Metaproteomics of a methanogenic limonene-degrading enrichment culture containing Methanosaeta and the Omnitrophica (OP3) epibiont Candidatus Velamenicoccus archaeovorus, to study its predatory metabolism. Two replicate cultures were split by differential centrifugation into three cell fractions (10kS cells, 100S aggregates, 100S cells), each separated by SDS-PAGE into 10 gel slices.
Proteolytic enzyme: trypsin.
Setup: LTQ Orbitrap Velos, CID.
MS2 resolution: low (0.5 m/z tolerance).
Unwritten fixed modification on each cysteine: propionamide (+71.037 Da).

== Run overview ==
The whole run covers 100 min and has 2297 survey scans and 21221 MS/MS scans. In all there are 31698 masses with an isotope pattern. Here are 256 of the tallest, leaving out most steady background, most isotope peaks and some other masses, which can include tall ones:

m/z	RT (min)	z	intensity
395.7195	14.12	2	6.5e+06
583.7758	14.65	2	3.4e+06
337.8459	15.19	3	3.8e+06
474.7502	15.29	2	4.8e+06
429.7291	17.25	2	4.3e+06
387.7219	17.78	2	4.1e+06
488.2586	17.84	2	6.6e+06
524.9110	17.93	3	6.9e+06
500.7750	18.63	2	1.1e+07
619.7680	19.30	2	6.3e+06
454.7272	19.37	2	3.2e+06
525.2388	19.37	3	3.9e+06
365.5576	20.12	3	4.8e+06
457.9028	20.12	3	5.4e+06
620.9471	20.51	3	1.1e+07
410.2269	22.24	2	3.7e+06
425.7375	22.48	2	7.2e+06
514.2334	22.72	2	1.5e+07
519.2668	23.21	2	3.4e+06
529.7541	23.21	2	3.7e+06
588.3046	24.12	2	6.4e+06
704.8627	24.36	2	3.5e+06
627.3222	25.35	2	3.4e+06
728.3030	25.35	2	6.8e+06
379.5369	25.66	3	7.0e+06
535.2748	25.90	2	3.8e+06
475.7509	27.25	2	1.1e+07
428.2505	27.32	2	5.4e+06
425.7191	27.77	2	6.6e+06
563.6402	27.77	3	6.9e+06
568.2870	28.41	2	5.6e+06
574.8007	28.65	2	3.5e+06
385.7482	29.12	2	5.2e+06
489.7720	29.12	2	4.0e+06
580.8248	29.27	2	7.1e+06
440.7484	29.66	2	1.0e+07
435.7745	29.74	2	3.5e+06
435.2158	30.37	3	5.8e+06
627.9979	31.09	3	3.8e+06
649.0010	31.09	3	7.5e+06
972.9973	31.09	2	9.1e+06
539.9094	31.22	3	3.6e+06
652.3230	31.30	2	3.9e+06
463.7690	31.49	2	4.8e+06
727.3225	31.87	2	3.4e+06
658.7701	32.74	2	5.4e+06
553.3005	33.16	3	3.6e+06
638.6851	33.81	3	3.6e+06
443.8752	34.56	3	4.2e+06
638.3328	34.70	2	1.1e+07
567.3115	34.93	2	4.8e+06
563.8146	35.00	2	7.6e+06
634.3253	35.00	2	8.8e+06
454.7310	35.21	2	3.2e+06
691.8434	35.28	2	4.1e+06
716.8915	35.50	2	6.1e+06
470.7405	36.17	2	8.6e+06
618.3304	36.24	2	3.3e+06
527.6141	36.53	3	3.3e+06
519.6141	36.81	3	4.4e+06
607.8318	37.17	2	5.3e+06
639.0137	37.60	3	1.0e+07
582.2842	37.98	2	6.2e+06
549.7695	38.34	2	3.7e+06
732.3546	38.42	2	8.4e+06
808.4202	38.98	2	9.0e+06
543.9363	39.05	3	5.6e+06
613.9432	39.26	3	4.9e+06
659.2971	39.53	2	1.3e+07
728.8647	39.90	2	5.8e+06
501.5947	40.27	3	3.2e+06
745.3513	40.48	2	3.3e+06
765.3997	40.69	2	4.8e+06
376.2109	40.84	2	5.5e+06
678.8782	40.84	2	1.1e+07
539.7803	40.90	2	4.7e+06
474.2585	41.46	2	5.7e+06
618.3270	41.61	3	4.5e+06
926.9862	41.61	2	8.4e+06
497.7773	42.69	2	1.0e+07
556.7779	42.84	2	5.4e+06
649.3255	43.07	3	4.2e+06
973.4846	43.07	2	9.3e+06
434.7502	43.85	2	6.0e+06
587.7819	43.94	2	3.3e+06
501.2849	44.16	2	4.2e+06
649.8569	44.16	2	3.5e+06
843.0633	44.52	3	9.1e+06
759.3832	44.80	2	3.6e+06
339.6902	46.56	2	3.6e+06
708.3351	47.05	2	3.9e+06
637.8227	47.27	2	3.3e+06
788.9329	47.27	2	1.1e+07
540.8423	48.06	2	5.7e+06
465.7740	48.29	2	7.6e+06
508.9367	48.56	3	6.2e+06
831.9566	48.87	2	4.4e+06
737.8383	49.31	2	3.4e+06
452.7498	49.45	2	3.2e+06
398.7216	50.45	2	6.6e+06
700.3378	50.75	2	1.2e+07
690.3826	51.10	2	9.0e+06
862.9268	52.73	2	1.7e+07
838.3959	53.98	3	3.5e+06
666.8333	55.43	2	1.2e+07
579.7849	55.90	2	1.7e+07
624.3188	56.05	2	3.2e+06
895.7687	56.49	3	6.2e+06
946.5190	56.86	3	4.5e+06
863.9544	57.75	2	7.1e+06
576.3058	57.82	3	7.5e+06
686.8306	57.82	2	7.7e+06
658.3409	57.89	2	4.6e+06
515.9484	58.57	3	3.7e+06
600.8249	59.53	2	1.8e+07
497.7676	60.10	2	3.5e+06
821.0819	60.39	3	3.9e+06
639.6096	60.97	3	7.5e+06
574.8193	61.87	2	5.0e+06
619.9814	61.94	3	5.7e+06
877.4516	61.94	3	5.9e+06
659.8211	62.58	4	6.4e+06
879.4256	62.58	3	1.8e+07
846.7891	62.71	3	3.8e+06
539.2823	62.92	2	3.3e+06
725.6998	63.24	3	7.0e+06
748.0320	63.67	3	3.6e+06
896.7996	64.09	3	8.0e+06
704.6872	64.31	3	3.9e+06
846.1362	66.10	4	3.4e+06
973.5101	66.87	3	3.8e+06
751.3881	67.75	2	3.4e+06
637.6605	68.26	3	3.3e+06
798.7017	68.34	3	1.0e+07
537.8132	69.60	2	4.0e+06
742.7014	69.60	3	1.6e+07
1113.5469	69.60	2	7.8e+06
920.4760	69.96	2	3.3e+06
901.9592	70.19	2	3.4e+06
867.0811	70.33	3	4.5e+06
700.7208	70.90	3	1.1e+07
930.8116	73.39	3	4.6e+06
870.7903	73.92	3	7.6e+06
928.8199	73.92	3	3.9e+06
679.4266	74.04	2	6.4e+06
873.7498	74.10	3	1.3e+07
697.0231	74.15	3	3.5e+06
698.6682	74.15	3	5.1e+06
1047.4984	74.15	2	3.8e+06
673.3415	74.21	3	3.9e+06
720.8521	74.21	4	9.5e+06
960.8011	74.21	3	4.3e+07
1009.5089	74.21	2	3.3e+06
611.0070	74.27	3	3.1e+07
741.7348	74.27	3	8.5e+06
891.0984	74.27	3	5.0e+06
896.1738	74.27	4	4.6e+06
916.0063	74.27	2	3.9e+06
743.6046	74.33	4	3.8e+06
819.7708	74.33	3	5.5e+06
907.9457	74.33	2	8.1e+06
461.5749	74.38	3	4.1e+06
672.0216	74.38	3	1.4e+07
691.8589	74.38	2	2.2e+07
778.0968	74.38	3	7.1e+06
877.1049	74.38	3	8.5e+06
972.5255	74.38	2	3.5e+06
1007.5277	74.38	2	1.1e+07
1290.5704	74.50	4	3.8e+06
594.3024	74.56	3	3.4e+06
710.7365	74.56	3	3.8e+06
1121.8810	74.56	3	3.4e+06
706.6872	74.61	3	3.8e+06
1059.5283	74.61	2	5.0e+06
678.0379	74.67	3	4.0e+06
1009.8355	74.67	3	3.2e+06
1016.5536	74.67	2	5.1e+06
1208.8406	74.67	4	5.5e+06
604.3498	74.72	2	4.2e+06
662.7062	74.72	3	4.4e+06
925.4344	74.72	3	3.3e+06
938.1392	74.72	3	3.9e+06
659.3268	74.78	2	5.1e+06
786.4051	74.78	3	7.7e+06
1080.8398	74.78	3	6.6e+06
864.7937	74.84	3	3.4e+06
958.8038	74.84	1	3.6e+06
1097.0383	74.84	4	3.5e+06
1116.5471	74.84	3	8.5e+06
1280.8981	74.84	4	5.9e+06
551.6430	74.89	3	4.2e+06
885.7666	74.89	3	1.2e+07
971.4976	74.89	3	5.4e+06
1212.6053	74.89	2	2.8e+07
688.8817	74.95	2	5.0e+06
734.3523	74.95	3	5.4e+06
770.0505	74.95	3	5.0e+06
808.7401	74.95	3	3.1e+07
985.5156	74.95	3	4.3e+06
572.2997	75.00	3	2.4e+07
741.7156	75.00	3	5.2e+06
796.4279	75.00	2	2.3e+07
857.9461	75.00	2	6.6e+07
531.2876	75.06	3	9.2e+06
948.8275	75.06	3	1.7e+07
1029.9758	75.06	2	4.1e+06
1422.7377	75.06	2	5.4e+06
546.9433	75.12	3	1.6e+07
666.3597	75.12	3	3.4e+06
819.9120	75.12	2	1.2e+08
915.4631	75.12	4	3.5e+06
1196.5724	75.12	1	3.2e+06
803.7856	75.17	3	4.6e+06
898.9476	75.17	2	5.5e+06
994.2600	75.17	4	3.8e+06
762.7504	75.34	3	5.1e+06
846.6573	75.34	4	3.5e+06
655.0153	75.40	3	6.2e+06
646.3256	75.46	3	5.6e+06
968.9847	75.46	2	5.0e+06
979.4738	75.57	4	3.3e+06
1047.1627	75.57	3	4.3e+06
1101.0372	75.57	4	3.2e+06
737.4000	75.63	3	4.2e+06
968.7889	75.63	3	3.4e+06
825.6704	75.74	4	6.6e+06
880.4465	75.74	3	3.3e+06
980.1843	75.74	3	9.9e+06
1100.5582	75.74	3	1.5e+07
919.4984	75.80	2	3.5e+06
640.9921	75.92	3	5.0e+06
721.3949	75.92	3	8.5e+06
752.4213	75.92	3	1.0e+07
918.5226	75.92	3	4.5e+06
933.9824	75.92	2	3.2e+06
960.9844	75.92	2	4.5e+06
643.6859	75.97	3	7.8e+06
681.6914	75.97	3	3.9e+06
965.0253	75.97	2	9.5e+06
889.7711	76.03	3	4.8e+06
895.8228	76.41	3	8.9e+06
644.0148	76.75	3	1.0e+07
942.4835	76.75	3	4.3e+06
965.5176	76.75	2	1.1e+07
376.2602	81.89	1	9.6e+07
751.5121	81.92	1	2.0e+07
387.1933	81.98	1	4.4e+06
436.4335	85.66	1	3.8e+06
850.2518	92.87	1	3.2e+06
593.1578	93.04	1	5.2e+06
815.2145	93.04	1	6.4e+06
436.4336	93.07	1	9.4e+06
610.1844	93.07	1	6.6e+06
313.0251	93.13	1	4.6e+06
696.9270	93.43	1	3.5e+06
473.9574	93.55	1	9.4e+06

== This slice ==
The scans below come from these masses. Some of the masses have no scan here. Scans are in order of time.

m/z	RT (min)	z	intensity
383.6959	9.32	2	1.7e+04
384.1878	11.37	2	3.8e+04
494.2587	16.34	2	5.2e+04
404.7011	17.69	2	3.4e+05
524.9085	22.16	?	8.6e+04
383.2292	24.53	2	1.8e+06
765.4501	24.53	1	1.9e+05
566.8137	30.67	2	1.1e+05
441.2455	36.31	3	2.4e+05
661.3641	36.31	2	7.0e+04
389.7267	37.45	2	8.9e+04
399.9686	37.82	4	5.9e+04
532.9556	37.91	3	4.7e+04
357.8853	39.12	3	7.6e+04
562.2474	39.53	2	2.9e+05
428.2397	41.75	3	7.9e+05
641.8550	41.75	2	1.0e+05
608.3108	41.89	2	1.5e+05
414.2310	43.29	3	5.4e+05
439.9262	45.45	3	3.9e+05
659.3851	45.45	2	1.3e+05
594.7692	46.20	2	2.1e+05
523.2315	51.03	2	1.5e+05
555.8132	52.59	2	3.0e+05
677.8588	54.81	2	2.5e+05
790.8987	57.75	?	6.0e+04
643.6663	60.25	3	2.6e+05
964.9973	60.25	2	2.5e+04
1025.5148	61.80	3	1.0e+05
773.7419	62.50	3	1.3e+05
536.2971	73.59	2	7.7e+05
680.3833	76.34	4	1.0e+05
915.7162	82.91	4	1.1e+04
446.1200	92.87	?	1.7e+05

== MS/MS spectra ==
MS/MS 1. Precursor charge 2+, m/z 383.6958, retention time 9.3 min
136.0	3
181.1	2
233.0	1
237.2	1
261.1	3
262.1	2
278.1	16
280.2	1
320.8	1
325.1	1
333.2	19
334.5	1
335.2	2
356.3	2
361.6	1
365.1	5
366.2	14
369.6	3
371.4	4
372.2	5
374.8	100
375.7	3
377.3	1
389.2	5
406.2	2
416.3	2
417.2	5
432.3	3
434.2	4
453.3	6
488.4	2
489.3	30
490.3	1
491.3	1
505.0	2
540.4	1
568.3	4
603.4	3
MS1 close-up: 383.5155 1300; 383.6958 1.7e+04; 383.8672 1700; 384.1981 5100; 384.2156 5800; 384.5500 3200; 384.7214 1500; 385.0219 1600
Rank 1: YNGVASR [0.99]
Interpreted peaks:
136.0	3	?
181.1	2	?
233.0	1	?
237.2	1	?
261.1	3	b2-NH3
262.1	2	y2
278.1	16	b2
280.2	1	?
320.8	1	?
325.1	1	?
333.2	19	y3
334.5	1	?
335.2	2	b3
356.3	2	?
361.6	1	?
365.1	5	?
366.2	14	?
369.6	3	?
371.4	4	?
372.2	5	?
374.8	100	precursor-H2O++
375.7	3	?
377.3	1	?
389.2	5	?
406.2	2	?
416.3	2	?
417.2	5	b4-NH3
432.3	3	y4
434.2	4	b4
453.3	6	?
488.4	2	?
489.3	30	y5
490.3	1	y5 M+1
491.3	1	?
505.0	2	?
540.4	1	?
568.3	4	?
603.4	3	y6

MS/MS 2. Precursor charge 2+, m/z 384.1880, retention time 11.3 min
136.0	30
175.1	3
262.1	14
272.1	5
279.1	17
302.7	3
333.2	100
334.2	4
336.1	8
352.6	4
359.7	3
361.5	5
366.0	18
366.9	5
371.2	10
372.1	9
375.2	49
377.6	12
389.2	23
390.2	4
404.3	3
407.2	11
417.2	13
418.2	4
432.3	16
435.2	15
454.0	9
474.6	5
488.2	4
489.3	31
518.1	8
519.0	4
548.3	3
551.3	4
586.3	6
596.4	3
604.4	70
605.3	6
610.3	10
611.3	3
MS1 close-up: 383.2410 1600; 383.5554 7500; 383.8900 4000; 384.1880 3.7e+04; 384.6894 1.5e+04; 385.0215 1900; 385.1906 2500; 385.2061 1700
Relative to scan 1, this peptide measures about 0.98 Da heavier. Shared peaks include scan 1's y3, y4 and y5.
Rank 1: YN[Deamidated]GVASR [0.99]
Interpreted peaks:
136.0	30	?
175.1	3	y1
262.1	14	b2-NH3 or y2
272.1	5	?
279.1	17	b2
302.7	3	y6++
333.2	100	y3
334.2	4	?
336.1	8	b3
352.6	4	?
359.7	3	?
361.5	5	?
366.0	18	?
366.9	5	?
371.2	10	?
372.1	9	?
375.2	49	precursor-H2O++
377.6	12	?
389.2	23	?
390.2	4	?
404.3	3	?
407.2	11	a4
417.2	13	b4-H2O
418.2	4	?
432.3	16	y4
435.2	15	b4
454.0	9	?
474.6	5	?
488.2	4	b5-H2O
489.3	31	y5
518.1	8	?
519.0	4	?
548.3	3	?
551.3	4	?
586.3	6	y6-H2O
596.4	3	?
604.4	70	y6
605.3	6	y6 M+1
610.3	10	?
611.3	3	?

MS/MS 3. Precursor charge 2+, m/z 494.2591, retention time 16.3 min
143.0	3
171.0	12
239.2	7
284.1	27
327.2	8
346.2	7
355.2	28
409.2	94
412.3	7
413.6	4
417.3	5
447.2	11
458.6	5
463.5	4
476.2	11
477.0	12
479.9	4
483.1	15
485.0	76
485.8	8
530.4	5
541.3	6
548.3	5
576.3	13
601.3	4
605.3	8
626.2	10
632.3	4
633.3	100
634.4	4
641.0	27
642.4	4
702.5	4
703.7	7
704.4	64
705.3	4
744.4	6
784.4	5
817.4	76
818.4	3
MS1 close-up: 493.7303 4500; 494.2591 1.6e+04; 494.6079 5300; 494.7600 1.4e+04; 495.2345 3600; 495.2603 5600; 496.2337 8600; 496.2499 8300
Rank 1: AVLAGEN[Deamidated]GAGK [0.95]
Interpreted peaks:
143.0	3	?
171.0	12	b2
239.2	7	?
284.1	27	b3
327.2	8	a4
346.2	7	?
355.2	28	b4
409.2	94	y9++
412.3	7	b5
413.6	4	?
417.3	5	?
447.2	11	y5
458.6	5	?
463.5	4	?
476.2	11	?
477.0	12	?
479.9	4	?
483.1	15	?
485.0	76	precursor-H2O++
485.8	8	?
530.4	5	?
541.3	6	b6
548.3	5	?
576.3	13	y6
601.3	4	?
605.3	8	?
626.2	10	?
632.3	4	?
633.3	100	y7
634.4	4	y7 M+1
641.0	27	?
642.4	4	?
702.5	4	?
703.7	7	?
704.4	64	y8
705.3	4	y8 M+1
744.4	6	?
784.4	5	b9
817.4	76	y9
818.4	3	y9 M+1

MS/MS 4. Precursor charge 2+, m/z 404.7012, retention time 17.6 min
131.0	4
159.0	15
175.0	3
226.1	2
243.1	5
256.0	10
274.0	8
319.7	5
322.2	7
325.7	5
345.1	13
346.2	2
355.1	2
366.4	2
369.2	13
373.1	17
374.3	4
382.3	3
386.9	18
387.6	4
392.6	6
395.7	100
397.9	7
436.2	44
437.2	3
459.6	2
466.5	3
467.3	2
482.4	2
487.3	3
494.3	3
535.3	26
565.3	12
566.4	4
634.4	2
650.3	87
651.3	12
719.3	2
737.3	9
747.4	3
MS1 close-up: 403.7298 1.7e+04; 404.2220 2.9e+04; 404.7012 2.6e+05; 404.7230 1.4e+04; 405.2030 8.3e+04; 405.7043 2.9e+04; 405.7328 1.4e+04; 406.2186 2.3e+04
Rank 1: ASDVNFR [0.99]
Interpreted peaks:
131.0	4	a2
159.0	15	b2
175.0	3	y1
226.1	2	?
243.1	5	?
256.0	10	b3-H2O
274.0	8	b3
319.7	5	?
322.2	7	y2
325.7	5	y5++
345.1	13	a4
346.2	2	?
355.1	2	b4-H2O
366.4	2	?
369.2	13	y6++
373.1	17	b4
374.3	4	?
382.3	3	?
386.9	18	?
387.6	4	?
392.6	6	?
395.7	100	precursor-H2O++
397.9	7	?
436.2	44	y3
437.2	3	y3 M+1
459.6	2	?
466.5	3	?
467.3	2	?
482.4	2	?
487.3	3	b5
494.3	3	?
535.3	26	y4
565.3	12	?
566.4	4	?
634.4	2	b6
650.3	87	y5
651.3	12	y5 M+1
719.3	2	y6-H2O
737.3	9	y6
747.4	3	?

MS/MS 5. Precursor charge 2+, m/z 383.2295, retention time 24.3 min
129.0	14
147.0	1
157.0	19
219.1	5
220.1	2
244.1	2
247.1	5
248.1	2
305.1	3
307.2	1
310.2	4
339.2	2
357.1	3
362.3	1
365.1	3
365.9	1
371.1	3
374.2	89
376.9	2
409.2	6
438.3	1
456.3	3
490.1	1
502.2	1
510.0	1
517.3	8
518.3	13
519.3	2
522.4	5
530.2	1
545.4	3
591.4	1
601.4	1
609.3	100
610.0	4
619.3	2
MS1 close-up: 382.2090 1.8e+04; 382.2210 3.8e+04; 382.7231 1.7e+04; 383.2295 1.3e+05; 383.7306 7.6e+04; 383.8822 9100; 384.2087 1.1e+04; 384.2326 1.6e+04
Rank 1: GVSIVYK [0.99]
Interpreted peaks:
129.0	14	a2 or y1-H2O
147.0	1	?
157.0	19	b2
219.1	5	?
220.1	2	?
244.1	2	b3
247.1	5	?
248.1	2	?
305.1	3	y5++
307.2	1	?
310.2	4	y2
339.2	2	b4-H2O
357.1	3	b4
362.3	1	?
365.1	3	?
365.9	1	?
371.1	3	?
374.2	89	precursor-H2O++
376.9	2	?
409.2	6	y3
438.3	1	?
456.3	3	b5
490.1	1	?
502.2	1	?
510.0	1	?
517.3	8	?
518.3	13	?
519.3	2	?
522.4	5	y4
530.2	1	?
545.4	3	?
591.4	1	?
601.4	1	?
609.3	100	y5
610.0	4	?
619.3	2	b6

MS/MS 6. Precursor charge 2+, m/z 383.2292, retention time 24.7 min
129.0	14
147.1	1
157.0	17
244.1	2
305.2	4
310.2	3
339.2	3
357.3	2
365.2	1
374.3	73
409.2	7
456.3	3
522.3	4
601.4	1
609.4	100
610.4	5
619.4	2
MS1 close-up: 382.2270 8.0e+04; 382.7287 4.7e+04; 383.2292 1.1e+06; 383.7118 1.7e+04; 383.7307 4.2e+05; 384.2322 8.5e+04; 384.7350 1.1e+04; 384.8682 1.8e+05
Same precursor as scan 5 and at about the same time. Recurring here: that scan's b4, b5, b6, y2, y3, y4, y5 and y5++.
Rank 1: GVSIVYK [0.99]
Interpreted peaks:
129.0	14	a2 or y1-H2O
147.1	1	y1
157.0	17	b2
244.1	2	b3
305.2	4	y5++
310.2	3	y2
339.2	3	b4-H2O
357.3	2	b4
365.2	1	?
374.3	73	precursor-H2O++
409.2	7	y3
456.3	3	b5
522.3	4	y4
601.4	1	?
609.4	100	y5
610.4	5	y5 M+1
619.4	2	b6

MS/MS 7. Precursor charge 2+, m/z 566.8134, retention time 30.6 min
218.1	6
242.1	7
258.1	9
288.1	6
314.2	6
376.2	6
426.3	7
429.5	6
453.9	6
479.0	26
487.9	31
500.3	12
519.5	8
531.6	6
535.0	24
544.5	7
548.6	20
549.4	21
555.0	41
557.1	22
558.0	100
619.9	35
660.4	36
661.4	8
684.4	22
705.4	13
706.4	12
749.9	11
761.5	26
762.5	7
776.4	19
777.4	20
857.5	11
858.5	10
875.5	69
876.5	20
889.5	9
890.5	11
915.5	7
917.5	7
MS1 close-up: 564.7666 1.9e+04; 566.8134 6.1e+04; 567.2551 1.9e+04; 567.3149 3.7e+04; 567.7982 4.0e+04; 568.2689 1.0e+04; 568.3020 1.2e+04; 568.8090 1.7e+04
Rank 1: TGVNTSELIAK [0.99]
Interpreted peaks:
218.1	6	y2
242.1	7	?
258.1	9	b3
288.1	6	?
314.2	6	y3-NH3
376.2	6	?
426.3	7	y4-H2O
429.5	6	y8-H2O++
453.9	6	?
479.0	26	y9-H2O++
487.9	31	y9++
500.3	12	?
519.5	8	?
531.6	6	?
535.0	24	?
544.5	7	?
548.6	20	?
549.4	21	?
555.0	41	?
557.1	22	?
558.0	100	precursor-H2O++
619.9	35	?
660.4	36	y6
661.4	8	y6 M+1
684.4	22	?
705.4	13	?
706.4	12	?
749.9	11	?
761.5	26	y7
762.5	7	y7 M+1
776.4	19	?
777.4	20	?
857.5	11	y8-H2O
858.5	10	?
875.5	69	y8
876.5	20	y8 M+1
889.5	9	?
890.5	11	?
915.5	7	b9
917.5	7	?

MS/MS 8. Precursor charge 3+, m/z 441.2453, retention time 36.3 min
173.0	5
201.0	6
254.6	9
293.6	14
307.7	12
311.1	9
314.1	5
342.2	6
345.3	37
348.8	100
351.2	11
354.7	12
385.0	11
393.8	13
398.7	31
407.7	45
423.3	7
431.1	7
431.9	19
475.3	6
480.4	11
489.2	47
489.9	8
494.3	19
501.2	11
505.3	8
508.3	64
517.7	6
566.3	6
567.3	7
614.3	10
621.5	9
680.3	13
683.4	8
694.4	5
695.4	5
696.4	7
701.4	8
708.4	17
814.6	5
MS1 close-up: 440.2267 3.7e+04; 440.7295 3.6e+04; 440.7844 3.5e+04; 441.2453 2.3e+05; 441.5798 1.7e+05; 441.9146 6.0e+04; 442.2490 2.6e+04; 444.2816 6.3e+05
Rank 1: TSRYLVQELGR [0.95]
Interpreted peaks:
173.0	5	?
201.0	6	?
254.6	9	b4++
293.6	14	?
307.7	12	?
311.1	9	b5++
314.1	5	?
342.2	6	y6-H2O++
345.3	37	y3 or b3
348.8	100	?
351.2	11	y6++
354.7	12	?
385.0	11	?
393.8	13	?
398.7	31	?
407.7	45	y7++ or y10+++
423.3	7	?
431.1	7	?
431.9	19	?
475.3	6	?
480.4	11	?
489.2	47	b8++ or y8++
489.9	8	?
494.3	19	?
501.2	11	?
505.3	8	?
508.3	64	b4
517.7	6	?
566.3	6	?
567.3	7	y9++
614.3	10	?
621.5	9	b5
680.3	13	?
683.4	8	y6-H2O
694.4	5	?
695.4	5	?
696.4	7	?
701.4	8	y6
708.4	17	?
814.6	5	y7

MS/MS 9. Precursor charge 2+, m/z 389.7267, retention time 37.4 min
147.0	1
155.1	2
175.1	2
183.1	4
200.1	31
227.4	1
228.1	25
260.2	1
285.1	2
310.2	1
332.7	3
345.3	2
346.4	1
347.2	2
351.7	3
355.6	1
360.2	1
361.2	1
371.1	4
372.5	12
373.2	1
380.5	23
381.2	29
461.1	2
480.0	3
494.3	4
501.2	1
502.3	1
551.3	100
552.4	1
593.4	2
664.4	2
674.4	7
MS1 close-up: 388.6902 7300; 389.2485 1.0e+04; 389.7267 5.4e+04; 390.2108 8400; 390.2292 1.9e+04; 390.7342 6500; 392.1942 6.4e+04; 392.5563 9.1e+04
Rank 1: NIGFSIK [0.99]
Interpreted peaks:
147.0	1	y1
155.1	2	?
175.1	2	?
183.1	4	?
200.1	31	a2
227.4	1	?
228.1	25	b2
260.2	1	y2
285.1	2	?
310.2	1	?
332.7	3	y6++
345.3	2	?
346.4	1	?
347.2	2	y3
351.7	3	?
355.6	1	?
360.2	1	?
361.2	1	?
371.1	4	?
372.5	12	?
373.2	1	?
380.5	23	precursor-H2O++
381.2	29	?
461.1	2	?
480.0	3	?
494.3	4	y4
501.2	1	?
502.3	1	?
551.3	100	y5
552.4	1	y5 M+1
593.4	2	?
664.4	2	y6
674.4	7	?

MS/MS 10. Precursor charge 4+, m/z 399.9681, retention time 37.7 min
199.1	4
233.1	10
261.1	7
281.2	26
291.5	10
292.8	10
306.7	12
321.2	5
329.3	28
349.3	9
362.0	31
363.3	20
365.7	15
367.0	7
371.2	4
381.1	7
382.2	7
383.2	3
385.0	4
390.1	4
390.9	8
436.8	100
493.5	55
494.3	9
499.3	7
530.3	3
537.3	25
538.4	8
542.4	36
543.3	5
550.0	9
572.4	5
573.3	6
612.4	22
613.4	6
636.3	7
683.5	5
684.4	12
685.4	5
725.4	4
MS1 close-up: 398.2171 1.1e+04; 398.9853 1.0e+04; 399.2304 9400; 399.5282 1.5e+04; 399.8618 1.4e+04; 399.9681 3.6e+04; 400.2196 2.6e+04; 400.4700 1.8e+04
Rank 1: IKDAALIAAAEMSHR [0.90]
Interpreted peaks:
199.1	4	?
233.1	10	?
261.1	7	?
281.2	26	?
291.5	10	y8+++
292.8	10	?
306.7	12	b6++
321.2	5	?
329.3	28	a3 or y9+++
349.3	9	?
362.0	31	?
363.3	20	b7++
365.7	15	y6++
367.0	7	?
371.2	4	?
381.1	7	y3-H2O
382.2	7	y3-NH3
383.2	3	?
385.0	4	?
390.1	4	?
390.9	8	?
436.8	100	y8++
493.5	55	y9++
494.3	9	?
499.3	7	b5
530.3	3	y4
537.3	25	?
538.4	8	?
542.4	36	?
543.3	5	?
550.0	9	y10++
572.4	5	?
573.3	6	?
612.4	22	b6
613.4	6	b6 M+1
636.3	7	?
683.5	5	?
684.4	12	?
685.4	5	?
725.4	4	b7

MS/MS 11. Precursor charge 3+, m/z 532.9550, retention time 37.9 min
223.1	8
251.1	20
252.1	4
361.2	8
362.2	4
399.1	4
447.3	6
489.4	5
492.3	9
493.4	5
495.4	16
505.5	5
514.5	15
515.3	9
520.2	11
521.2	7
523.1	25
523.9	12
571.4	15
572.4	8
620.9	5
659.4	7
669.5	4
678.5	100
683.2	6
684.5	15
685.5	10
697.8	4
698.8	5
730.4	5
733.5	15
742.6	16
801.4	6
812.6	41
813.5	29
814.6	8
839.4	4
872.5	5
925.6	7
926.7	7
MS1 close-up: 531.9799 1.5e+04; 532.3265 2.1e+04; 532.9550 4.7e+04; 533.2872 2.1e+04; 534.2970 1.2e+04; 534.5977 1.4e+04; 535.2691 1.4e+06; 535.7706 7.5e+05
Rank 1: IKDAALIAAAEMSHR [0.99]
Interpreted peaks:
223.1	8	?
251.1	20	?
252.1	4	?
361.2	8	?
362.2	4	?
399.1	4	y3
447.3	6	?
489.4	5	?
492.3	9	?
493.4	5	?
495.4	16	y14+++
505.5	5	?
514.5	15	?
515.3	9	?
520.2	11	?
521.2	7	?
523.1	25	?
523.9	12	?
571.4	15	?
572.4	8	?
620.9	5	y12++
659.4	7	y5
669.5	4	?
678.5	100	y13++
683.2	6	?
684.5	15	?
685.5	10	?
697.8	4	?
698.8	5	?
730.4	5	y6
733.5	15	y14-H2O++
742.6	16	y14++
801.4	6	y7
812.6	41	?
813.5	29	?
814.6	8	?
839.4	4	?
872.5	5	y8
925.6	7	?
926.7	7	?

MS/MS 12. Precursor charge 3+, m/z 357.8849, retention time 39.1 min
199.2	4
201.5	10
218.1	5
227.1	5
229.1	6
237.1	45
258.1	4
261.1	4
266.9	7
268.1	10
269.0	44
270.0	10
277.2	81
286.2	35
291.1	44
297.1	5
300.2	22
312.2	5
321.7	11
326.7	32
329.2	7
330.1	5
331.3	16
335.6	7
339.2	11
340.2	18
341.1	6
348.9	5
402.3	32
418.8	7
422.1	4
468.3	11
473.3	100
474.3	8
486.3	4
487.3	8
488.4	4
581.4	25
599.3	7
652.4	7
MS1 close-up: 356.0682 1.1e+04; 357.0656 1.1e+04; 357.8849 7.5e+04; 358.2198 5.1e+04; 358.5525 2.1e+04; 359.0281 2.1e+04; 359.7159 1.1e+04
Rank 1: EKDLIAALAK [0.99]
Interpreted peaks:
199.2	4	?
201.5	10	?
218.1	5	y2
227.1	5	?
229.1	6	?
237.1	45	y5++
258.1	4	b2
261.1	4	?
266.9	7	?
268.1	10	?
269.0	44	?
270.0	10	?
277.2	81	?
286.2	35	?
291.1	44	?
297.1	5	?
300.2	22	b5++
312.2	5	?
321.7	11	?
326.7	32	b6-H2O++
329.2	7	?
330.1	5	?
331.3	16	y3
335.6	7	?
339.2	11	?
340.2	18	?
341.1	6	?
348.9	5	?
402.3	32	y4
418.8	7	?
422.1	4	?
468.3	11	b4-H2O
473.3	100	y5
474.3	8	y5 M+1
486.3	4	b4
487.3	8	?
488.4	4	?
581.4	25	b5-H2O
599.3	7	b5
652.4	7	?

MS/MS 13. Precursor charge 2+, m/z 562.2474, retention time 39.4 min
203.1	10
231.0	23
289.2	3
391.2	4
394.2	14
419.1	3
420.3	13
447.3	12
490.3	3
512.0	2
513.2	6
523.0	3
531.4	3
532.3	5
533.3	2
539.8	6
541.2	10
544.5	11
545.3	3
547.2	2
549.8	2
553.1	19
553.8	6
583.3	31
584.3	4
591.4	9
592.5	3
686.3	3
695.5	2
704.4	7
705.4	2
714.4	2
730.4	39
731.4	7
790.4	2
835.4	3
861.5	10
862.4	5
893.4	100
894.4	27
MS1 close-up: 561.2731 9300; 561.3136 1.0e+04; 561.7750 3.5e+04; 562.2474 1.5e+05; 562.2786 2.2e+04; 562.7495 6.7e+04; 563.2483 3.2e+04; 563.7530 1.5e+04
Rank 1: TEYFYMNR [0.99]
Interpreted peaks:
203.1	10	a2
231.0	23	b2
289.2	3	y2
391.2	4	?
394.2	14	b3
419.1	3	?
420.3	13	y3
447.3	12	y6++
490.3	3	?
512.0	2	?
513.2	6	a4
523.0	3	?
531.4	3	?
532.3	5	?
533.3	2	?
539.8	6	?
541.2	10	b4
544.5	11	?
545.3	3	?
547.2	2	?
549.8	2	?
553.1	19	precursor-H2O++
553.8	6	?
583.3	31	y4
584.3	4	y4 M+1
591.4	9	?
592.5	3	?
686.3	3	b5-H2O
695.5	2	?
704.4	7	b5
705.4	2	b5 M+1
714.4	2	?
730.4	39	y5
731.4	7	y5 M+1
790.4	2	?
835.4	3	b6
861.5	10	?
862.4	5	?
893.4	100	y6
894.4	27	y6 M+1

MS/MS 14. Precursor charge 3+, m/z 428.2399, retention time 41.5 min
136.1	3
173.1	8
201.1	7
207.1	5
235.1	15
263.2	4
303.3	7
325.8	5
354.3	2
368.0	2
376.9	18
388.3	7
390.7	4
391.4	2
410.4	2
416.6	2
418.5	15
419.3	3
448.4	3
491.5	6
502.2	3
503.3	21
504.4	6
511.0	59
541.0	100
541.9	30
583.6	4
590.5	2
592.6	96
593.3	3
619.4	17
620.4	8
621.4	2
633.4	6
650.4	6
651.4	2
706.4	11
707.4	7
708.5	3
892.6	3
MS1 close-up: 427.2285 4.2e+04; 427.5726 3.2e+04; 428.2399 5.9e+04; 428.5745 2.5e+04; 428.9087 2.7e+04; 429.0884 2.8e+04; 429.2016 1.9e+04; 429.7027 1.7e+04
Rank 1: VYKELFDIQK [0.99]
Interpreted peaks:
136.1	3	imm. Y
173.1	8	?
201.1	7	?
207.1	5	?
235.1	15	a2
263.2	4	b2
303.3	7	?
325.8	5	y5++
354.3	2	?
368.0	2	?
376.9	18	?
388.3	7	y3
390.7	4	b6++
391.4	2	b3
410.4	2	?
416.6	2	?
418.5	15	?
419.3	3	?
448.4	3	b7++
491.5	6	?
502.2	3	?
503.3	21	y4
504.4	6	y4 M+1
511.0	59	y8++
541.0	100	?
541.9	30	?
583.6	4	?
590.5	2	?
592.6	96	y9++
593.3	3	?
619.4	17	?
620.4	8	?
621.4	2	?
633.4	6	b5
650.4	6	y5
651.4	2	y5 M+1
706.4	11	?
707.4	7	?
708.5	3	?
892.6	3	y7

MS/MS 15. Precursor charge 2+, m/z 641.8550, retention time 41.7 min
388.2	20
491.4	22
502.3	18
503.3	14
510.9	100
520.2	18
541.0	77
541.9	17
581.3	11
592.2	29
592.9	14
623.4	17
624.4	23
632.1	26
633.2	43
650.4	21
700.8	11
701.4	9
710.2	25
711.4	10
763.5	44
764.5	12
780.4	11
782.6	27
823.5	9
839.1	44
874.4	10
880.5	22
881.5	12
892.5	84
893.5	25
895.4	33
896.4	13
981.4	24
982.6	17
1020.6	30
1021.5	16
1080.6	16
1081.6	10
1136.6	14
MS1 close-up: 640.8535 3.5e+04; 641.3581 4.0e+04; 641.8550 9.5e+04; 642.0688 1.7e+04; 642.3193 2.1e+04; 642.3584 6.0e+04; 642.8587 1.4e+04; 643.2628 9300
Same neutral mass as scan 14, at another charge and at about the same time. The peaks in common include scan 14's y3, y5, y7, y8++ and y9++.
Rank 1: VYKELFDIQK [0.99]
Interpreted peaks:
388.2	20	y3
491.4	22	?
502.3	18	b4-H2O
503.3	14	?
510.9	100	y8++
520.2	18	b4
541.0	77	?
541.9	17	?
581.3	11	?
592.2	29	y9++
592.9	14	?
623.4	17	?
624.4	23	?
632.1	26	?
633.2	43	?
650.4	21	y5
700.8	11	?
701.4	9	?
710.2	25	?
711.4	10	?
763.5	44	y6
764.5	12	y6 M+1
780.4	11	b6
782.6	27	?
823.5	9	?
839.1	44	?
874.4	10	y7-H2O
880.5	22	?
881.5	12	?
892.5	84	y7
893.5	25	y7 M+1
895.4	33	b7
896.4	13	b7 M+1
981.4	24	?
982.6	17	?
1020.6	30	y8
1021.5	16	y8 M+1
1080.6	16	?
1081.6	10	?
1136.6	14	b9

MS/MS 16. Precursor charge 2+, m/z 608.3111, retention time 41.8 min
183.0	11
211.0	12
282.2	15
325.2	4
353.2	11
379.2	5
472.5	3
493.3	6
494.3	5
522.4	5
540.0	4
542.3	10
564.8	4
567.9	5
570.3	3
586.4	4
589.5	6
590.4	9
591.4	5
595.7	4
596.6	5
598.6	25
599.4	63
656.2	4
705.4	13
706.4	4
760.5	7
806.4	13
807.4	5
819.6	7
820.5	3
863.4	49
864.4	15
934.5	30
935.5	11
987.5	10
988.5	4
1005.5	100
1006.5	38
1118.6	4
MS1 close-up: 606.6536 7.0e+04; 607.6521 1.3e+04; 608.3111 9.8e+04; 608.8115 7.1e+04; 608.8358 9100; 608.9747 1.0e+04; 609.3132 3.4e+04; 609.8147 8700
Rank 1: PIAAGTYYGFR [0.99]
Interpreted peaks:
183.0	11	a2
211.0	12	b2
282.2	15	b3
325.2	4	a4
353.2	11	b4
379.2	5	y3
472.5	3	?
493.3	6	b6-H2O
494.3	5	?
522.4	5	?
540.0	4	?
542.3	10	y4
564.8	4	?
567.9	5	?
570.3	3	?
586.4	4	?
589.5	6	?
590.4	9	?
591.4	5	?
595.7	4	?
596.6	5	?
598.6	25	?
599.4	63	precursor-H2O++
656.2	4	b7-H2O
705.4	13	y5
706.4	4	y5 M+1
760.5	7	?
806.4	13	y6
807.4	5	y6 M+1
819.6	7	?
820.5	3	?
863.4	49	y7
864.4	15	y7 M+1
934.5	30	y8
935.5	11	y8 M+1
987.5	10	y9-H2O
988.5	4	?
1005.5	100	y9
1006.5	38	y9 M+1
1118.6	4	y10

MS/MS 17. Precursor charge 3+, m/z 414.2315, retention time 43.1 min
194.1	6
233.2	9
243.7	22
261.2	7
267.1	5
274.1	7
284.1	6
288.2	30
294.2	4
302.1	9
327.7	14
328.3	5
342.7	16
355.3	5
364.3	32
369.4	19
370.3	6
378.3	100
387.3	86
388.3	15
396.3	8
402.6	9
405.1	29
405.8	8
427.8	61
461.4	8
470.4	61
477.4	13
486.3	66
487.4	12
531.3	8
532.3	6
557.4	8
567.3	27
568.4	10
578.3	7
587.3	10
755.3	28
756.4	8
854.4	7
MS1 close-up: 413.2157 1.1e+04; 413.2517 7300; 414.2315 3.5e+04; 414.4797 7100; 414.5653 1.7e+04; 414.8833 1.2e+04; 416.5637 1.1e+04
Rank 1: DWREPAVVLR [0.99]
Interpreted peaks:
194.1	6	y3++
233.2	9	?
243.7	22	y4++
261.2	7	?
267.1	5	?
274.1	7	a2
284.1	6	b2-H2O
288.2	30	y2
294.2	4	b4++
302.1	9	b2
327.7	14	y6++
328.3	5	?
342.7	16	b5++
355.3	5	?
364.3	32	?
369.4	19	?
370.3	6	?
378.3	100	b6++
387.3	86	y3
388.3	15	y3 M+1
396.3	8	?
402.6	9	?
405.1	29	?
405.8	8	?
427.8	61	b7++
461.4	8	y8-H2O++
470.4	61	y8++
477.4	13	b8++
486.3	66	y4
487.4	12	y4 M+1
531.3	8	?
532.3	6	?
557.4	8	y5
567.3	27	?
568.4	10	?
578.3	7	?
587.3	10	b4
755.3	28	b6
756.4	8	b6 M+1
854.4	7	b7

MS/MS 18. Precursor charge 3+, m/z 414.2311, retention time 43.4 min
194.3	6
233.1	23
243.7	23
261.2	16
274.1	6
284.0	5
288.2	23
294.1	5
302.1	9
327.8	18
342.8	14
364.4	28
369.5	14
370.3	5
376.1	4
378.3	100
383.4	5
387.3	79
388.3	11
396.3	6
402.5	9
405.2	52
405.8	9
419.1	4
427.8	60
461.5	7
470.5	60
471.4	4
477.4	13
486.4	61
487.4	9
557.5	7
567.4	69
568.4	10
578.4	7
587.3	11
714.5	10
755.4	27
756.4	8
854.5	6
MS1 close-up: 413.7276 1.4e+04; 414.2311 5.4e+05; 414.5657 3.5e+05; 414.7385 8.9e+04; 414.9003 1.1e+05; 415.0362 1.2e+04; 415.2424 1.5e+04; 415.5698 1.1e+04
The same precursor as scan 17 and at about the same time. Recurring here: that scan's y2, y3, y3++, y4, y4++, y5, y6++ and y8++.
Rank 1: DWREPAVVLR [0.99]
Interpreted peaks:
194.3	6	y3++
233.1	23	?
243.7	23	y4++
261.2	16	?
274.1	6	a2
284.0	5	b2-H2O
288.2	23	y2
294.1	5	b4++
302.1	9	b2
327.8	18	y6++
342.8	14	b5++
364.4	28	?
369.5	14	?
370.3	5	?
376.1	4	y9+++
378.3	100	b6++
383.4	5	y7-H2O++
387.3	79	y3
388.3	11	y3 M+1
396.3	6	?
402.5	9	?
405.2	52	?
405.8	9	?
419.1	4	?
427.8	60	b7++
461.5	7	y8-H2O++
470.5	60	y8++
471.4	4	?
477.4	13	b8++
486.4	61	y4
487.4	9	y4 M+1
557.5	7	y5
567.4	69	?
568.4	10	?
578.4	7	?
587.3	11	b4
714.5	10	?
755.4	27	b6
756.4	8	b6 M+1
854.5	6	b7

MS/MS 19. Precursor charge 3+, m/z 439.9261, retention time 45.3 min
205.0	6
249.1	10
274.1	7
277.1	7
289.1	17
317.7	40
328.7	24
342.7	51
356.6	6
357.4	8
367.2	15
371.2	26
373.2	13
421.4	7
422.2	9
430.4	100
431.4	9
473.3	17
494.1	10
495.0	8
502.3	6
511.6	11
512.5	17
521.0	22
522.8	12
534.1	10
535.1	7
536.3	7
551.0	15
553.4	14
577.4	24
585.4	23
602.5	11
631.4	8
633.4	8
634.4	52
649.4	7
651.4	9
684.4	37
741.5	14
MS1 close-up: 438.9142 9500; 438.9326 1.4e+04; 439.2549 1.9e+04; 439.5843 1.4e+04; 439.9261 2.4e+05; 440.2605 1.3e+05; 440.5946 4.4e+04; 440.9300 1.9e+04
Rank 1: SRVELVGFGVVR [0.99]
Interpreted peaks:
205.0	6	?
249.1	10	?
274.1	7	y2
277.1	7	?
289.1	17	?
317.7	40	y6++
328.7	24	?
342.7	51	b6++
356.6	6	?
357.4	8	?
367.2	15	y7++
371.2	26	b7++
373.2	13	y3
421.4	7	?
422.2	9	?
430.4	100	y4
431.4	9	y4 M+1
473.3	17	b9++
494.1	10	?
495.0	8	?
502.3	6	?
511.6	11	?
512.5	17	?
521.0	22	?
522.8	12	b10++
534.1	10	?
535.1	7	?
536.3	7	?
551.0	15	?
553.4	14	?
577.4	24	y5
585.4	23	b5
602.5	11	?
631.4	8	?
633.4	8	?
634.4	52	y6
649.4	7	?
651.4	9	?
684.4	37	b6
741.5	14	b7

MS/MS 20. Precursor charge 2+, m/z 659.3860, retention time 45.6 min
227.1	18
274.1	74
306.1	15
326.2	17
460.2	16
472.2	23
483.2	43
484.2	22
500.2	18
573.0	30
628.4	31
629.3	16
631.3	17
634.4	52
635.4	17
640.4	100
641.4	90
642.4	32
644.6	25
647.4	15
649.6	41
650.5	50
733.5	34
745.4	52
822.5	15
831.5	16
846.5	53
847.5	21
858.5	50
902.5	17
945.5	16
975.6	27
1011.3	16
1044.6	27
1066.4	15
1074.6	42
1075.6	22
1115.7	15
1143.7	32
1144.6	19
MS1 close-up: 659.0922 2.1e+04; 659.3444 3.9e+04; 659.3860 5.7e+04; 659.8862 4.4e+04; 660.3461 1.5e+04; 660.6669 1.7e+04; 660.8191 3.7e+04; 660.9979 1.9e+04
Rank 1: SRVELVGFGVVR [0.99]
Interpreted peaks:
227.1	18	b2-NH3
274.1	74	y2
306.1	15	?
326.2	17	b3-NH3
460.2	16	?
472.2	23	b4
483.2	43	?
484.2	22	?
500.2	18	?
573.0	30	?
628.4	31	?
629.3	16	?
631.3	17	?
634.4	52	y6
635.4	17	y6 M+1
640.4	100	?
641.4	90	?
642.4	32	?
644.6	25	?
647.4	15	?
649.6	41	?
650.5	50	precursor-H2O++
733.5	34	y7
745.4	52	?
822.5	15	?
831.5	16	?
846.5	53	y8
847.5	21	y8 M+1
858.5	50	?
902.5	17	?
945.5	16	b9
975.6	27	y9
1011.3	16	?
1044.6	27	b10
1066.4	15	?
1074.6	42	y10
1075.6	22	y10 M+1
1115.7	15	a11
1143.7	32	b11
1144.6	19	b11 M+1

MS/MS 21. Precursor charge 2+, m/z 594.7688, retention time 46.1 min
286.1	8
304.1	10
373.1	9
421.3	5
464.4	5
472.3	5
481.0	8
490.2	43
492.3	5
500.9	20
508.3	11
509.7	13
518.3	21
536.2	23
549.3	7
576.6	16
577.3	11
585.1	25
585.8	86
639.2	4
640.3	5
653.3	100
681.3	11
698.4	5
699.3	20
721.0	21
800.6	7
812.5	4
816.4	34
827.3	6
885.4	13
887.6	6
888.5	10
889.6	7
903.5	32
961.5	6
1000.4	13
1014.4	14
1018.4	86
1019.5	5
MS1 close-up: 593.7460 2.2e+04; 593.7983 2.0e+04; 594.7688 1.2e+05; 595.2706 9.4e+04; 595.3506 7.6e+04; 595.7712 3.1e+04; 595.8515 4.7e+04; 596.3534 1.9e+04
Rank 1: GIDSYYWER [0.99]
Interpreted peaks:
286.1	8	?
304.1	10	y2
373.1	9	b4
421.3	5	?
464.4	5	?
472.3	5	y3-H2O
481.0	8	?
490.2	43	y3
492.3	5	?
500.9	20	y7-H2O++
508.3	11	?
509.7	13	y7++
518.3	21	b5-H2O
536.2	23	b5
549.3	7	?
576.6	16	?
577.3	11	?
585.1	25	?
585.8	86	precursor-H2O++
639.2	4	?
640.3	5	?
653.3	100	y4
681.3	11	b6-H2O
698.4	5	?
699.3	20	b6
721.0	21	?
800.6	7	?
812.5	4	?
816.4	34	y5
827.3	6	?
885.4	13	b7
887.6	6	?
888.5	10	?
889.6	7	?
903.5	32	y6
961.5	6	?
1000.4	13	y7-H2O
1014.4	14	b8
1018.4	86	y7
1019.5	5	y7 M+1

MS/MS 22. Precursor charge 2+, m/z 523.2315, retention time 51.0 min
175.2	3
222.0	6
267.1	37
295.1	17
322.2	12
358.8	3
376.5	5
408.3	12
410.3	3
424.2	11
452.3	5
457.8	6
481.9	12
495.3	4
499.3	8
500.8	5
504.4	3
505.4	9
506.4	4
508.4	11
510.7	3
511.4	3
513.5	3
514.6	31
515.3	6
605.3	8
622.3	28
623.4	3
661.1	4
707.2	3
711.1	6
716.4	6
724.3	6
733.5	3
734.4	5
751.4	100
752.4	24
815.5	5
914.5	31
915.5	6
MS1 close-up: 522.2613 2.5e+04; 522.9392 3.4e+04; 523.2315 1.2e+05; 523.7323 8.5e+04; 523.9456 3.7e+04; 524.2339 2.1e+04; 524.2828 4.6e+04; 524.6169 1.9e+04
Rank 1: MYENWFR [0.99]
Interpreted peaks:
175.2	3	y1
222.0	6	?
267.1	37	a2
295.1	17	b2
322.2	12	y2
358.8	3	?
376.5	5	?
408.3	12	?
410.3	3	?
424.2	11	b3
452.3	5	?
457.8	6	y6++
481.9	12	?
495.3	4	?
499.3	8	?
500.8	5	?
504.4	3	?
505.4	9	?
506.4	4	?
508.4	11	y3
510.7	3	?
511.4	3	?
513.5	3	?
514.6	31	precursor-H2O++
515.3	6	?
605.3	8	y4-NH3
622.3	28	y4
623.4	3	y4 M+1
661.1	4	?
707.2	3	b5-NH3
711.1	6	?
716.4	6	?
724.3	6	b5
733.5	3	y5-H2O
734.4	5	y5-NH3
751.4	100	y5
752.4	24	y5 M+1
815.5	5	?
914.5	31	y6
915.5	6	y6 M+1

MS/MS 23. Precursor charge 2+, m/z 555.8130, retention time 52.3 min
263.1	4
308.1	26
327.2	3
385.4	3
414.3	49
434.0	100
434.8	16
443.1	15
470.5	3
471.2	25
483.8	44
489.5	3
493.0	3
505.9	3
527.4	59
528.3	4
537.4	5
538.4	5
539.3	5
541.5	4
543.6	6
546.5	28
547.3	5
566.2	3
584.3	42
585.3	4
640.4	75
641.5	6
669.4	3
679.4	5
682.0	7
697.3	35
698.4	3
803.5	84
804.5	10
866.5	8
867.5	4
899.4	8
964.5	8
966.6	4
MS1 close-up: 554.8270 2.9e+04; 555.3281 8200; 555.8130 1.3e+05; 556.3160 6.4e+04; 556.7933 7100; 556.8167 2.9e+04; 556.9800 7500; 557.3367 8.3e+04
Rank 1: SGYYIIPGIK [0.99]
Interpreted peaks:
263.1	4	?
308.1	26	b3
327.2	3	?
385.4	3	?
414.3	49	y4
434.0	100	?
434.8	16	?
443.1	15	a4
470.5	3	?
471.2	25	b4
483.8	44	y8++
489.5	3	?
493.0	3	?
505.9	3	?
527.4	59	y5
528.3	4	y5 M+1
537.4	5	?
538.4	5	?
539.3	5	?
541.5	4	?
543.6	6	?
546.5	28	precursor-H2O++
547.3	5	?
566.2	3	b5-H2O
584.3	42	b5
585.3	4	b5 M+1
640.4	75	y6
641.5	6	y6 M+1
669.4	3	a6
679.4	5	b6-H2O
682.0	7	?
697.3	35	b6
698.4	3	b6 M+1
803.5	84	y7
804.5	10	y7 M+1
866.5	8	?
867.5	4	?
899.4	8	?
964.5	8	b9
966.6	4	y8

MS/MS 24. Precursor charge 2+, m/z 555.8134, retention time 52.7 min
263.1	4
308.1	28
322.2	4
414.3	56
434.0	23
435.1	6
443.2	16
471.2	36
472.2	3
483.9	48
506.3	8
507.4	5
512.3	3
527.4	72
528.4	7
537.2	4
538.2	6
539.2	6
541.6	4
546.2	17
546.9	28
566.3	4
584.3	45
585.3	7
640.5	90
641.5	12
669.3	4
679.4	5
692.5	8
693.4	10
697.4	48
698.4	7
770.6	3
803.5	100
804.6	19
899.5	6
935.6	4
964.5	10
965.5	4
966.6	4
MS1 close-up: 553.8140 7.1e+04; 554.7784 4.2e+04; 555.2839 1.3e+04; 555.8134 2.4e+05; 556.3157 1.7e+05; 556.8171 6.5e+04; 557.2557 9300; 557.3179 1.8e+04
Same precursor as scan 23 and at about the same time. Shared peaks include scan 23's b6, b9, y4, y5, y6, y7, y8 and y8++.
Rank 1: SGYYIIPGIK [0.99]
Interpreted peaks:
263.1	4	?
308.1	28	b3
322.2	4	?
414.3	56	y4
434.0	23	?
435.1	6	?
443.2	16	a4
471.2	36	b4
472.2	3	b4 M+1
483.9	48	y8++
506.3	8	?
507.4	5	?
512.3	3	y9++
527.4	72	y5
528.4	7	y5 M+1
537.2	4	?
538.2	6	?
539.2	6	?
541.6	4	?
546.2	17	?
546.9	28	precursor-H2O++
566.3	4	b5-H2O
584.3	45	b5
585.3	7	b5 M+1
640.5	90	y6
641.5	12	y6 M+1
669.3	4	a6
679.4	5	b6-H2O
692.5	8	?
693.4	10	?
697.4	48	b6
698.4	7	b6 M+1
770.6	3	?
803.5	100	y7
804.6	19	y7 M+1
899.5	6	?
935.6	4	?
964.5	10	b9
965.5	4	b9 M+1
966.6	4	y8

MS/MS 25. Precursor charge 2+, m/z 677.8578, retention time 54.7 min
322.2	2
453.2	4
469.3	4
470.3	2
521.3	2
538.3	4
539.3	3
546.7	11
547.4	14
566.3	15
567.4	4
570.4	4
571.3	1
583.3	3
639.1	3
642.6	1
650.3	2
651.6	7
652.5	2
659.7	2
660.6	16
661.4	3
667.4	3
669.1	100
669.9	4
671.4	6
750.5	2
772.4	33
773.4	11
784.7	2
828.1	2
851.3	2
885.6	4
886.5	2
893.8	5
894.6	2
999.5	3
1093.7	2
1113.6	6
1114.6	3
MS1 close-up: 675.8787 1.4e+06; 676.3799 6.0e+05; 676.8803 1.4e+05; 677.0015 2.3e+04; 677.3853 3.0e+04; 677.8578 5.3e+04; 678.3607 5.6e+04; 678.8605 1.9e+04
Rank 1: unknown

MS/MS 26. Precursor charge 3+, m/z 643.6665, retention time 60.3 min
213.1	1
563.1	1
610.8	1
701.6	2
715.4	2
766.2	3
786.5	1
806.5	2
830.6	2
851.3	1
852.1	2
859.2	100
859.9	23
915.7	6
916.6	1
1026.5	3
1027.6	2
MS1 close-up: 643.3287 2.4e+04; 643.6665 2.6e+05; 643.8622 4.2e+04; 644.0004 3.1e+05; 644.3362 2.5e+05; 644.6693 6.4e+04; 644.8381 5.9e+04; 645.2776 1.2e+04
Rank 1: VIGEEGTSLKDYVDYLK [0.90]
Interpreted peaks:
213.1	1	b2
563.1	1	?
610.8	1	?
701.6	2	?
715.4	2	?
766.2	3	y13++
786.5	1	?
806.5	2	?
830.6	2	?
851.3	1	?
852.1	2	?
859.2	100	y15++
859.9	23	?
915.7	6	y16++
916.6	1	?
1026.5	3	y8-NH3
1027.6	2	y8-NH3 M+1

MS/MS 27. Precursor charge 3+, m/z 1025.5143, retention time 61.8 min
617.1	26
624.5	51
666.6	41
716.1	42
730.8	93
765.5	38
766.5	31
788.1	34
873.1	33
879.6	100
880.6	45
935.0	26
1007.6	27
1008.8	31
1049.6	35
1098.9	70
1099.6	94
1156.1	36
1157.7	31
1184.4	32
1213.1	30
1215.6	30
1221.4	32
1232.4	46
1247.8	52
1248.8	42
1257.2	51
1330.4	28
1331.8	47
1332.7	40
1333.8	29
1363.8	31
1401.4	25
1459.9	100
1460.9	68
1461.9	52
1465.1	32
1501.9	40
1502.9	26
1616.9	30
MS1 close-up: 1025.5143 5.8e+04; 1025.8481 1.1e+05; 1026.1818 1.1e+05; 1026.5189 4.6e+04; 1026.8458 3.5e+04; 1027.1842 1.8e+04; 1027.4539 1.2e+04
Rank 1: not identified

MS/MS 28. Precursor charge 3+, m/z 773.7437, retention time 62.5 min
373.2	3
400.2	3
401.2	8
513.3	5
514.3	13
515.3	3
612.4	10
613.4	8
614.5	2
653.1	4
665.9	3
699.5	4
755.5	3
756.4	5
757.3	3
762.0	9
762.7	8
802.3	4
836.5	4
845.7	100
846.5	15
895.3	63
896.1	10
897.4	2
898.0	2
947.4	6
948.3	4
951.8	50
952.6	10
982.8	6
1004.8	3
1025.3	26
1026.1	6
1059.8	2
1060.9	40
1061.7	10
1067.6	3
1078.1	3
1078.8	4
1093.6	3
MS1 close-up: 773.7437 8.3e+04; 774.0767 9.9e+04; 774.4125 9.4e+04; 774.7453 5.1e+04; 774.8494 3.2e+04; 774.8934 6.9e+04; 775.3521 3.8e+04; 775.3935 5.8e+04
Rank 1: QAAFLVPTTILAEQHYQNFK [0.90]
Interpreted peaks:
373.2	3	?
400.2	3	b4-H2O
401.2	8	b4-NH3
513.3	5	?
514.3	13	b5-NH3
515.3	3	b5-NH3 M+1
612.4	10	b6-H2O
613.4	8	?
614.5	2	?
653.1	4	?
665.9	3	?
699.5	4	?
755.5	3	?
756.4	5	?
757.3	3	?
762.0	9	?
762.7	8	?
802.3	4	?
836.5	4	?
845.7	100	y14++
846.5	15	?
895.3	63	y15++
896.1	10	?
897.4	2	?
898.0	2	?
947.4	6	?
948.3	4	?
951.8	50	y16++
952.6	10	?
982.8	6	?
1004.8	3	?
1025.3	26	y17++
1026.1	6	?
1059.8	2	?
1060.9	40	y18++
1061.7	10	?
1067.6	3	?
1078.1	3	?
1078.8	4	?
1093.6	3	y8

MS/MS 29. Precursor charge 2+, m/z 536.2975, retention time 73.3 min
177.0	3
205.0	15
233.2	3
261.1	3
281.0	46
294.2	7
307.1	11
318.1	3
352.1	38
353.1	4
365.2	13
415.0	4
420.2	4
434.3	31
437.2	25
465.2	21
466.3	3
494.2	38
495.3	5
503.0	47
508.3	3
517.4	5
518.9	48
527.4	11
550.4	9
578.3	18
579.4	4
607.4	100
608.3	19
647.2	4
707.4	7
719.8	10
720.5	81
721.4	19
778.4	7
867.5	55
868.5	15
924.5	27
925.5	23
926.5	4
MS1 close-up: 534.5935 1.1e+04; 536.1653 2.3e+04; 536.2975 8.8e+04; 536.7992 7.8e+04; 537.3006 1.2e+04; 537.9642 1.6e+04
Rank 1: FGFLLEAFK [0.99]
Interpreted peaks:
177.0	3	a2
205.0	15	b2
233.2	3	?
261.1	3	?
281.0	46	?
294.2	7	y2
307.1	11	?
318.1	3	?
352.1	38	b3
353.1	4	b3 M+1
365.2	13	y3
415.0	4	?
420.2	4	?
434.3	31	y7++
437.2	25	?
465.2	21	b4
466.3	3	b4 M+1
494.2	38	y4
495.3	5	y4 M+1
503.0	47	?
508.3	3	?
517.4	5	?
518.9	48	?
527.4	11	precursor-H2O++
550.4	9	?
578.3	18	b5
579.4	4	b5 M+1
607.4	100	y5
608.3	19	y5 M+1
647.2	4	?
707.4	7	b6
719.8	10	?
720.5	81	y6
721.4	19	y6 M+1
778.4	7	b7
867.5	55	y7
868.5	15	y7 M+1
924.5	27	y8
925.5	23	?
926.5	4	?

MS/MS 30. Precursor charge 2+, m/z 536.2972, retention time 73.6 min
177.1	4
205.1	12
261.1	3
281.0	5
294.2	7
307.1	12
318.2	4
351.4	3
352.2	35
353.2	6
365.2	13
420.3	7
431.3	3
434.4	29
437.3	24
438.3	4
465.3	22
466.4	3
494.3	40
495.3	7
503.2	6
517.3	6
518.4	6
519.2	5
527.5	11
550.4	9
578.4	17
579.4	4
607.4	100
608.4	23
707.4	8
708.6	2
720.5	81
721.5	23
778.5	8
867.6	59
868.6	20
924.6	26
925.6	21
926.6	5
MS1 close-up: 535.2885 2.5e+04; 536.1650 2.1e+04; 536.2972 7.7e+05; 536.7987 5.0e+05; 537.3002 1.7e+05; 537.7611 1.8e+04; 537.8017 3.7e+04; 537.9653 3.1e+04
Same precursor as scan 29 and at about the same time. The peaks in common include scan 29's y2, y3, y4, y5, y6, y7, y7++ and y8.
Rank 1: FGFLLEAFK [0.99]
Interpreted peaks:
177.1	4	a2
205.1	12	b2
261.1	3	?
281.0	5	?
294.2	7	y2
307.1	12	?
318.2	4	?
351.4	3	?
352.2	35	b3
353.2	6	b3 M+1
365.2	13	y3
420.3	7	?
431.3	3	?
434.4	29	y7++
437.3	24	a4
438.3	4	?
465.3	22	b4
466.4	3	b4 M+1
494.3	40	y4
495.3	7	y4 M+1
503.2	6	?
517.3	6	?
518.4	6	?
519.2	5	?
527.5	11	precursor-H2O++
550.4	9	a5
578.4	17	b5
579.4	4	b5 M+1
607.4	100	y5
608.4	23	y5 M+1
707.4	8	b6
708.6	2	b6 M+1
720.5	81	y6
721.5	23	y6 M+1
778.5	8	b7
867.6	59	y7
868.6	20	y7 M+1
924.6	26	y8
925.6	21	?
926.6	5	?

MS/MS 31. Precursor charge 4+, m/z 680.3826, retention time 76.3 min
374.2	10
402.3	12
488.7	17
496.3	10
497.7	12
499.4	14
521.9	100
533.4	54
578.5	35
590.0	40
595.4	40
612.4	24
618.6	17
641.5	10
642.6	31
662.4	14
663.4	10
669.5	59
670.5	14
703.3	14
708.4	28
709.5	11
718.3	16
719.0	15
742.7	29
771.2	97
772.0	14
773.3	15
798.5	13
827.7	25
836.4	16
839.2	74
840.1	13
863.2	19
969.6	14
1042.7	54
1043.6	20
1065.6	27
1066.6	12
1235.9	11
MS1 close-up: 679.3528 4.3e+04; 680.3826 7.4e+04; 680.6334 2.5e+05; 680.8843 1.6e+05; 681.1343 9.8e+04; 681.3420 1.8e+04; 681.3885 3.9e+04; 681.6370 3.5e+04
Rank 1: none found

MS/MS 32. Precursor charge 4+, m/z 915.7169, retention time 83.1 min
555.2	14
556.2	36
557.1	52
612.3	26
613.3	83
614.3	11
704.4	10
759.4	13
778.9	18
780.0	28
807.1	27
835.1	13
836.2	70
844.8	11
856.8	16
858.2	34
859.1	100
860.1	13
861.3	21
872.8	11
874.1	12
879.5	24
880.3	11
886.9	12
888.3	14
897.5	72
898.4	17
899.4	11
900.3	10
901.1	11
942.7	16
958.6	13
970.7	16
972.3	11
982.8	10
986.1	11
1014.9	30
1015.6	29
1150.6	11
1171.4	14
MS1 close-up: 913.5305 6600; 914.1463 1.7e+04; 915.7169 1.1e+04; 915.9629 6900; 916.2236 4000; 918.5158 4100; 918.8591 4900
Rank 1: not identified

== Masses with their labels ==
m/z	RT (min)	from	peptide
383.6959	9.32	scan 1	YNGVASR
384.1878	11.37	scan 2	YN[Deamidated]GVASR
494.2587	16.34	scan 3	AVLAGEN[Deamidated]GAGK
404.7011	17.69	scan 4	ASDVNFR
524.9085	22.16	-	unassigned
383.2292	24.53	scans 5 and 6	GVSIVYK
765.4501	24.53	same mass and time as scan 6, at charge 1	GVSIVYK
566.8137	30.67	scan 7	TGVNTSELIAK
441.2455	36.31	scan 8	TSRYLVQELGR
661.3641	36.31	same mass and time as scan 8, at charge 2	TSRYLVQELGR
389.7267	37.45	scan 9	NIGFSIK
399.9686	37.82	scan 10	IKDAALIAAAEMSHR
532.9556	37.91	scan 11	IKDAALIAAAEMSHR
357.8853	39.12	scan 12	EKDLIAALAK
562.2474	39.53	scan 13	TEYFYMNR
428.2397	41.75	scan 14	VYKELFDIQK
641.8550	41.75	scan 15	VYKELFDIQK
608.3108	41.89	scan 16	PIAAGTYYGFR
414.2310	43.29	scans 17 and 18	DWREPAVVLR
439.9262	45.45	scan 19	SRVELVGFGVVR
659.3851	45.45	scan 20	SRVELVGFGVVR
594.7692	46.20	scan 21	GIDSYYWER
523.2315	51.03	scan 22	MYENWFR
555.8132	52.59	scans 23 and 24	SGYYIIPGIK
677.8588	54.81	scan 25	unassigned
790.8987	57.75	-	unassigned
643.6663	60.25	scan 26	VIGEEGTSLKDYVDYLK
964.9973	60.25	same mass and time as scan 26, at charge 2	VIGEEGTSLKDYVDYLK
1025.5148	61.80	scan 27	unassigned
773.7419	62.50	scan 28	QAAFLVPTTILAEQHYQNFK
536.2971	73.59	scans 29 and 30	FGFLLEAFK
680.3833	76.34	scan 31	unassigned
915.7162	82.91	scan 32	unassigned
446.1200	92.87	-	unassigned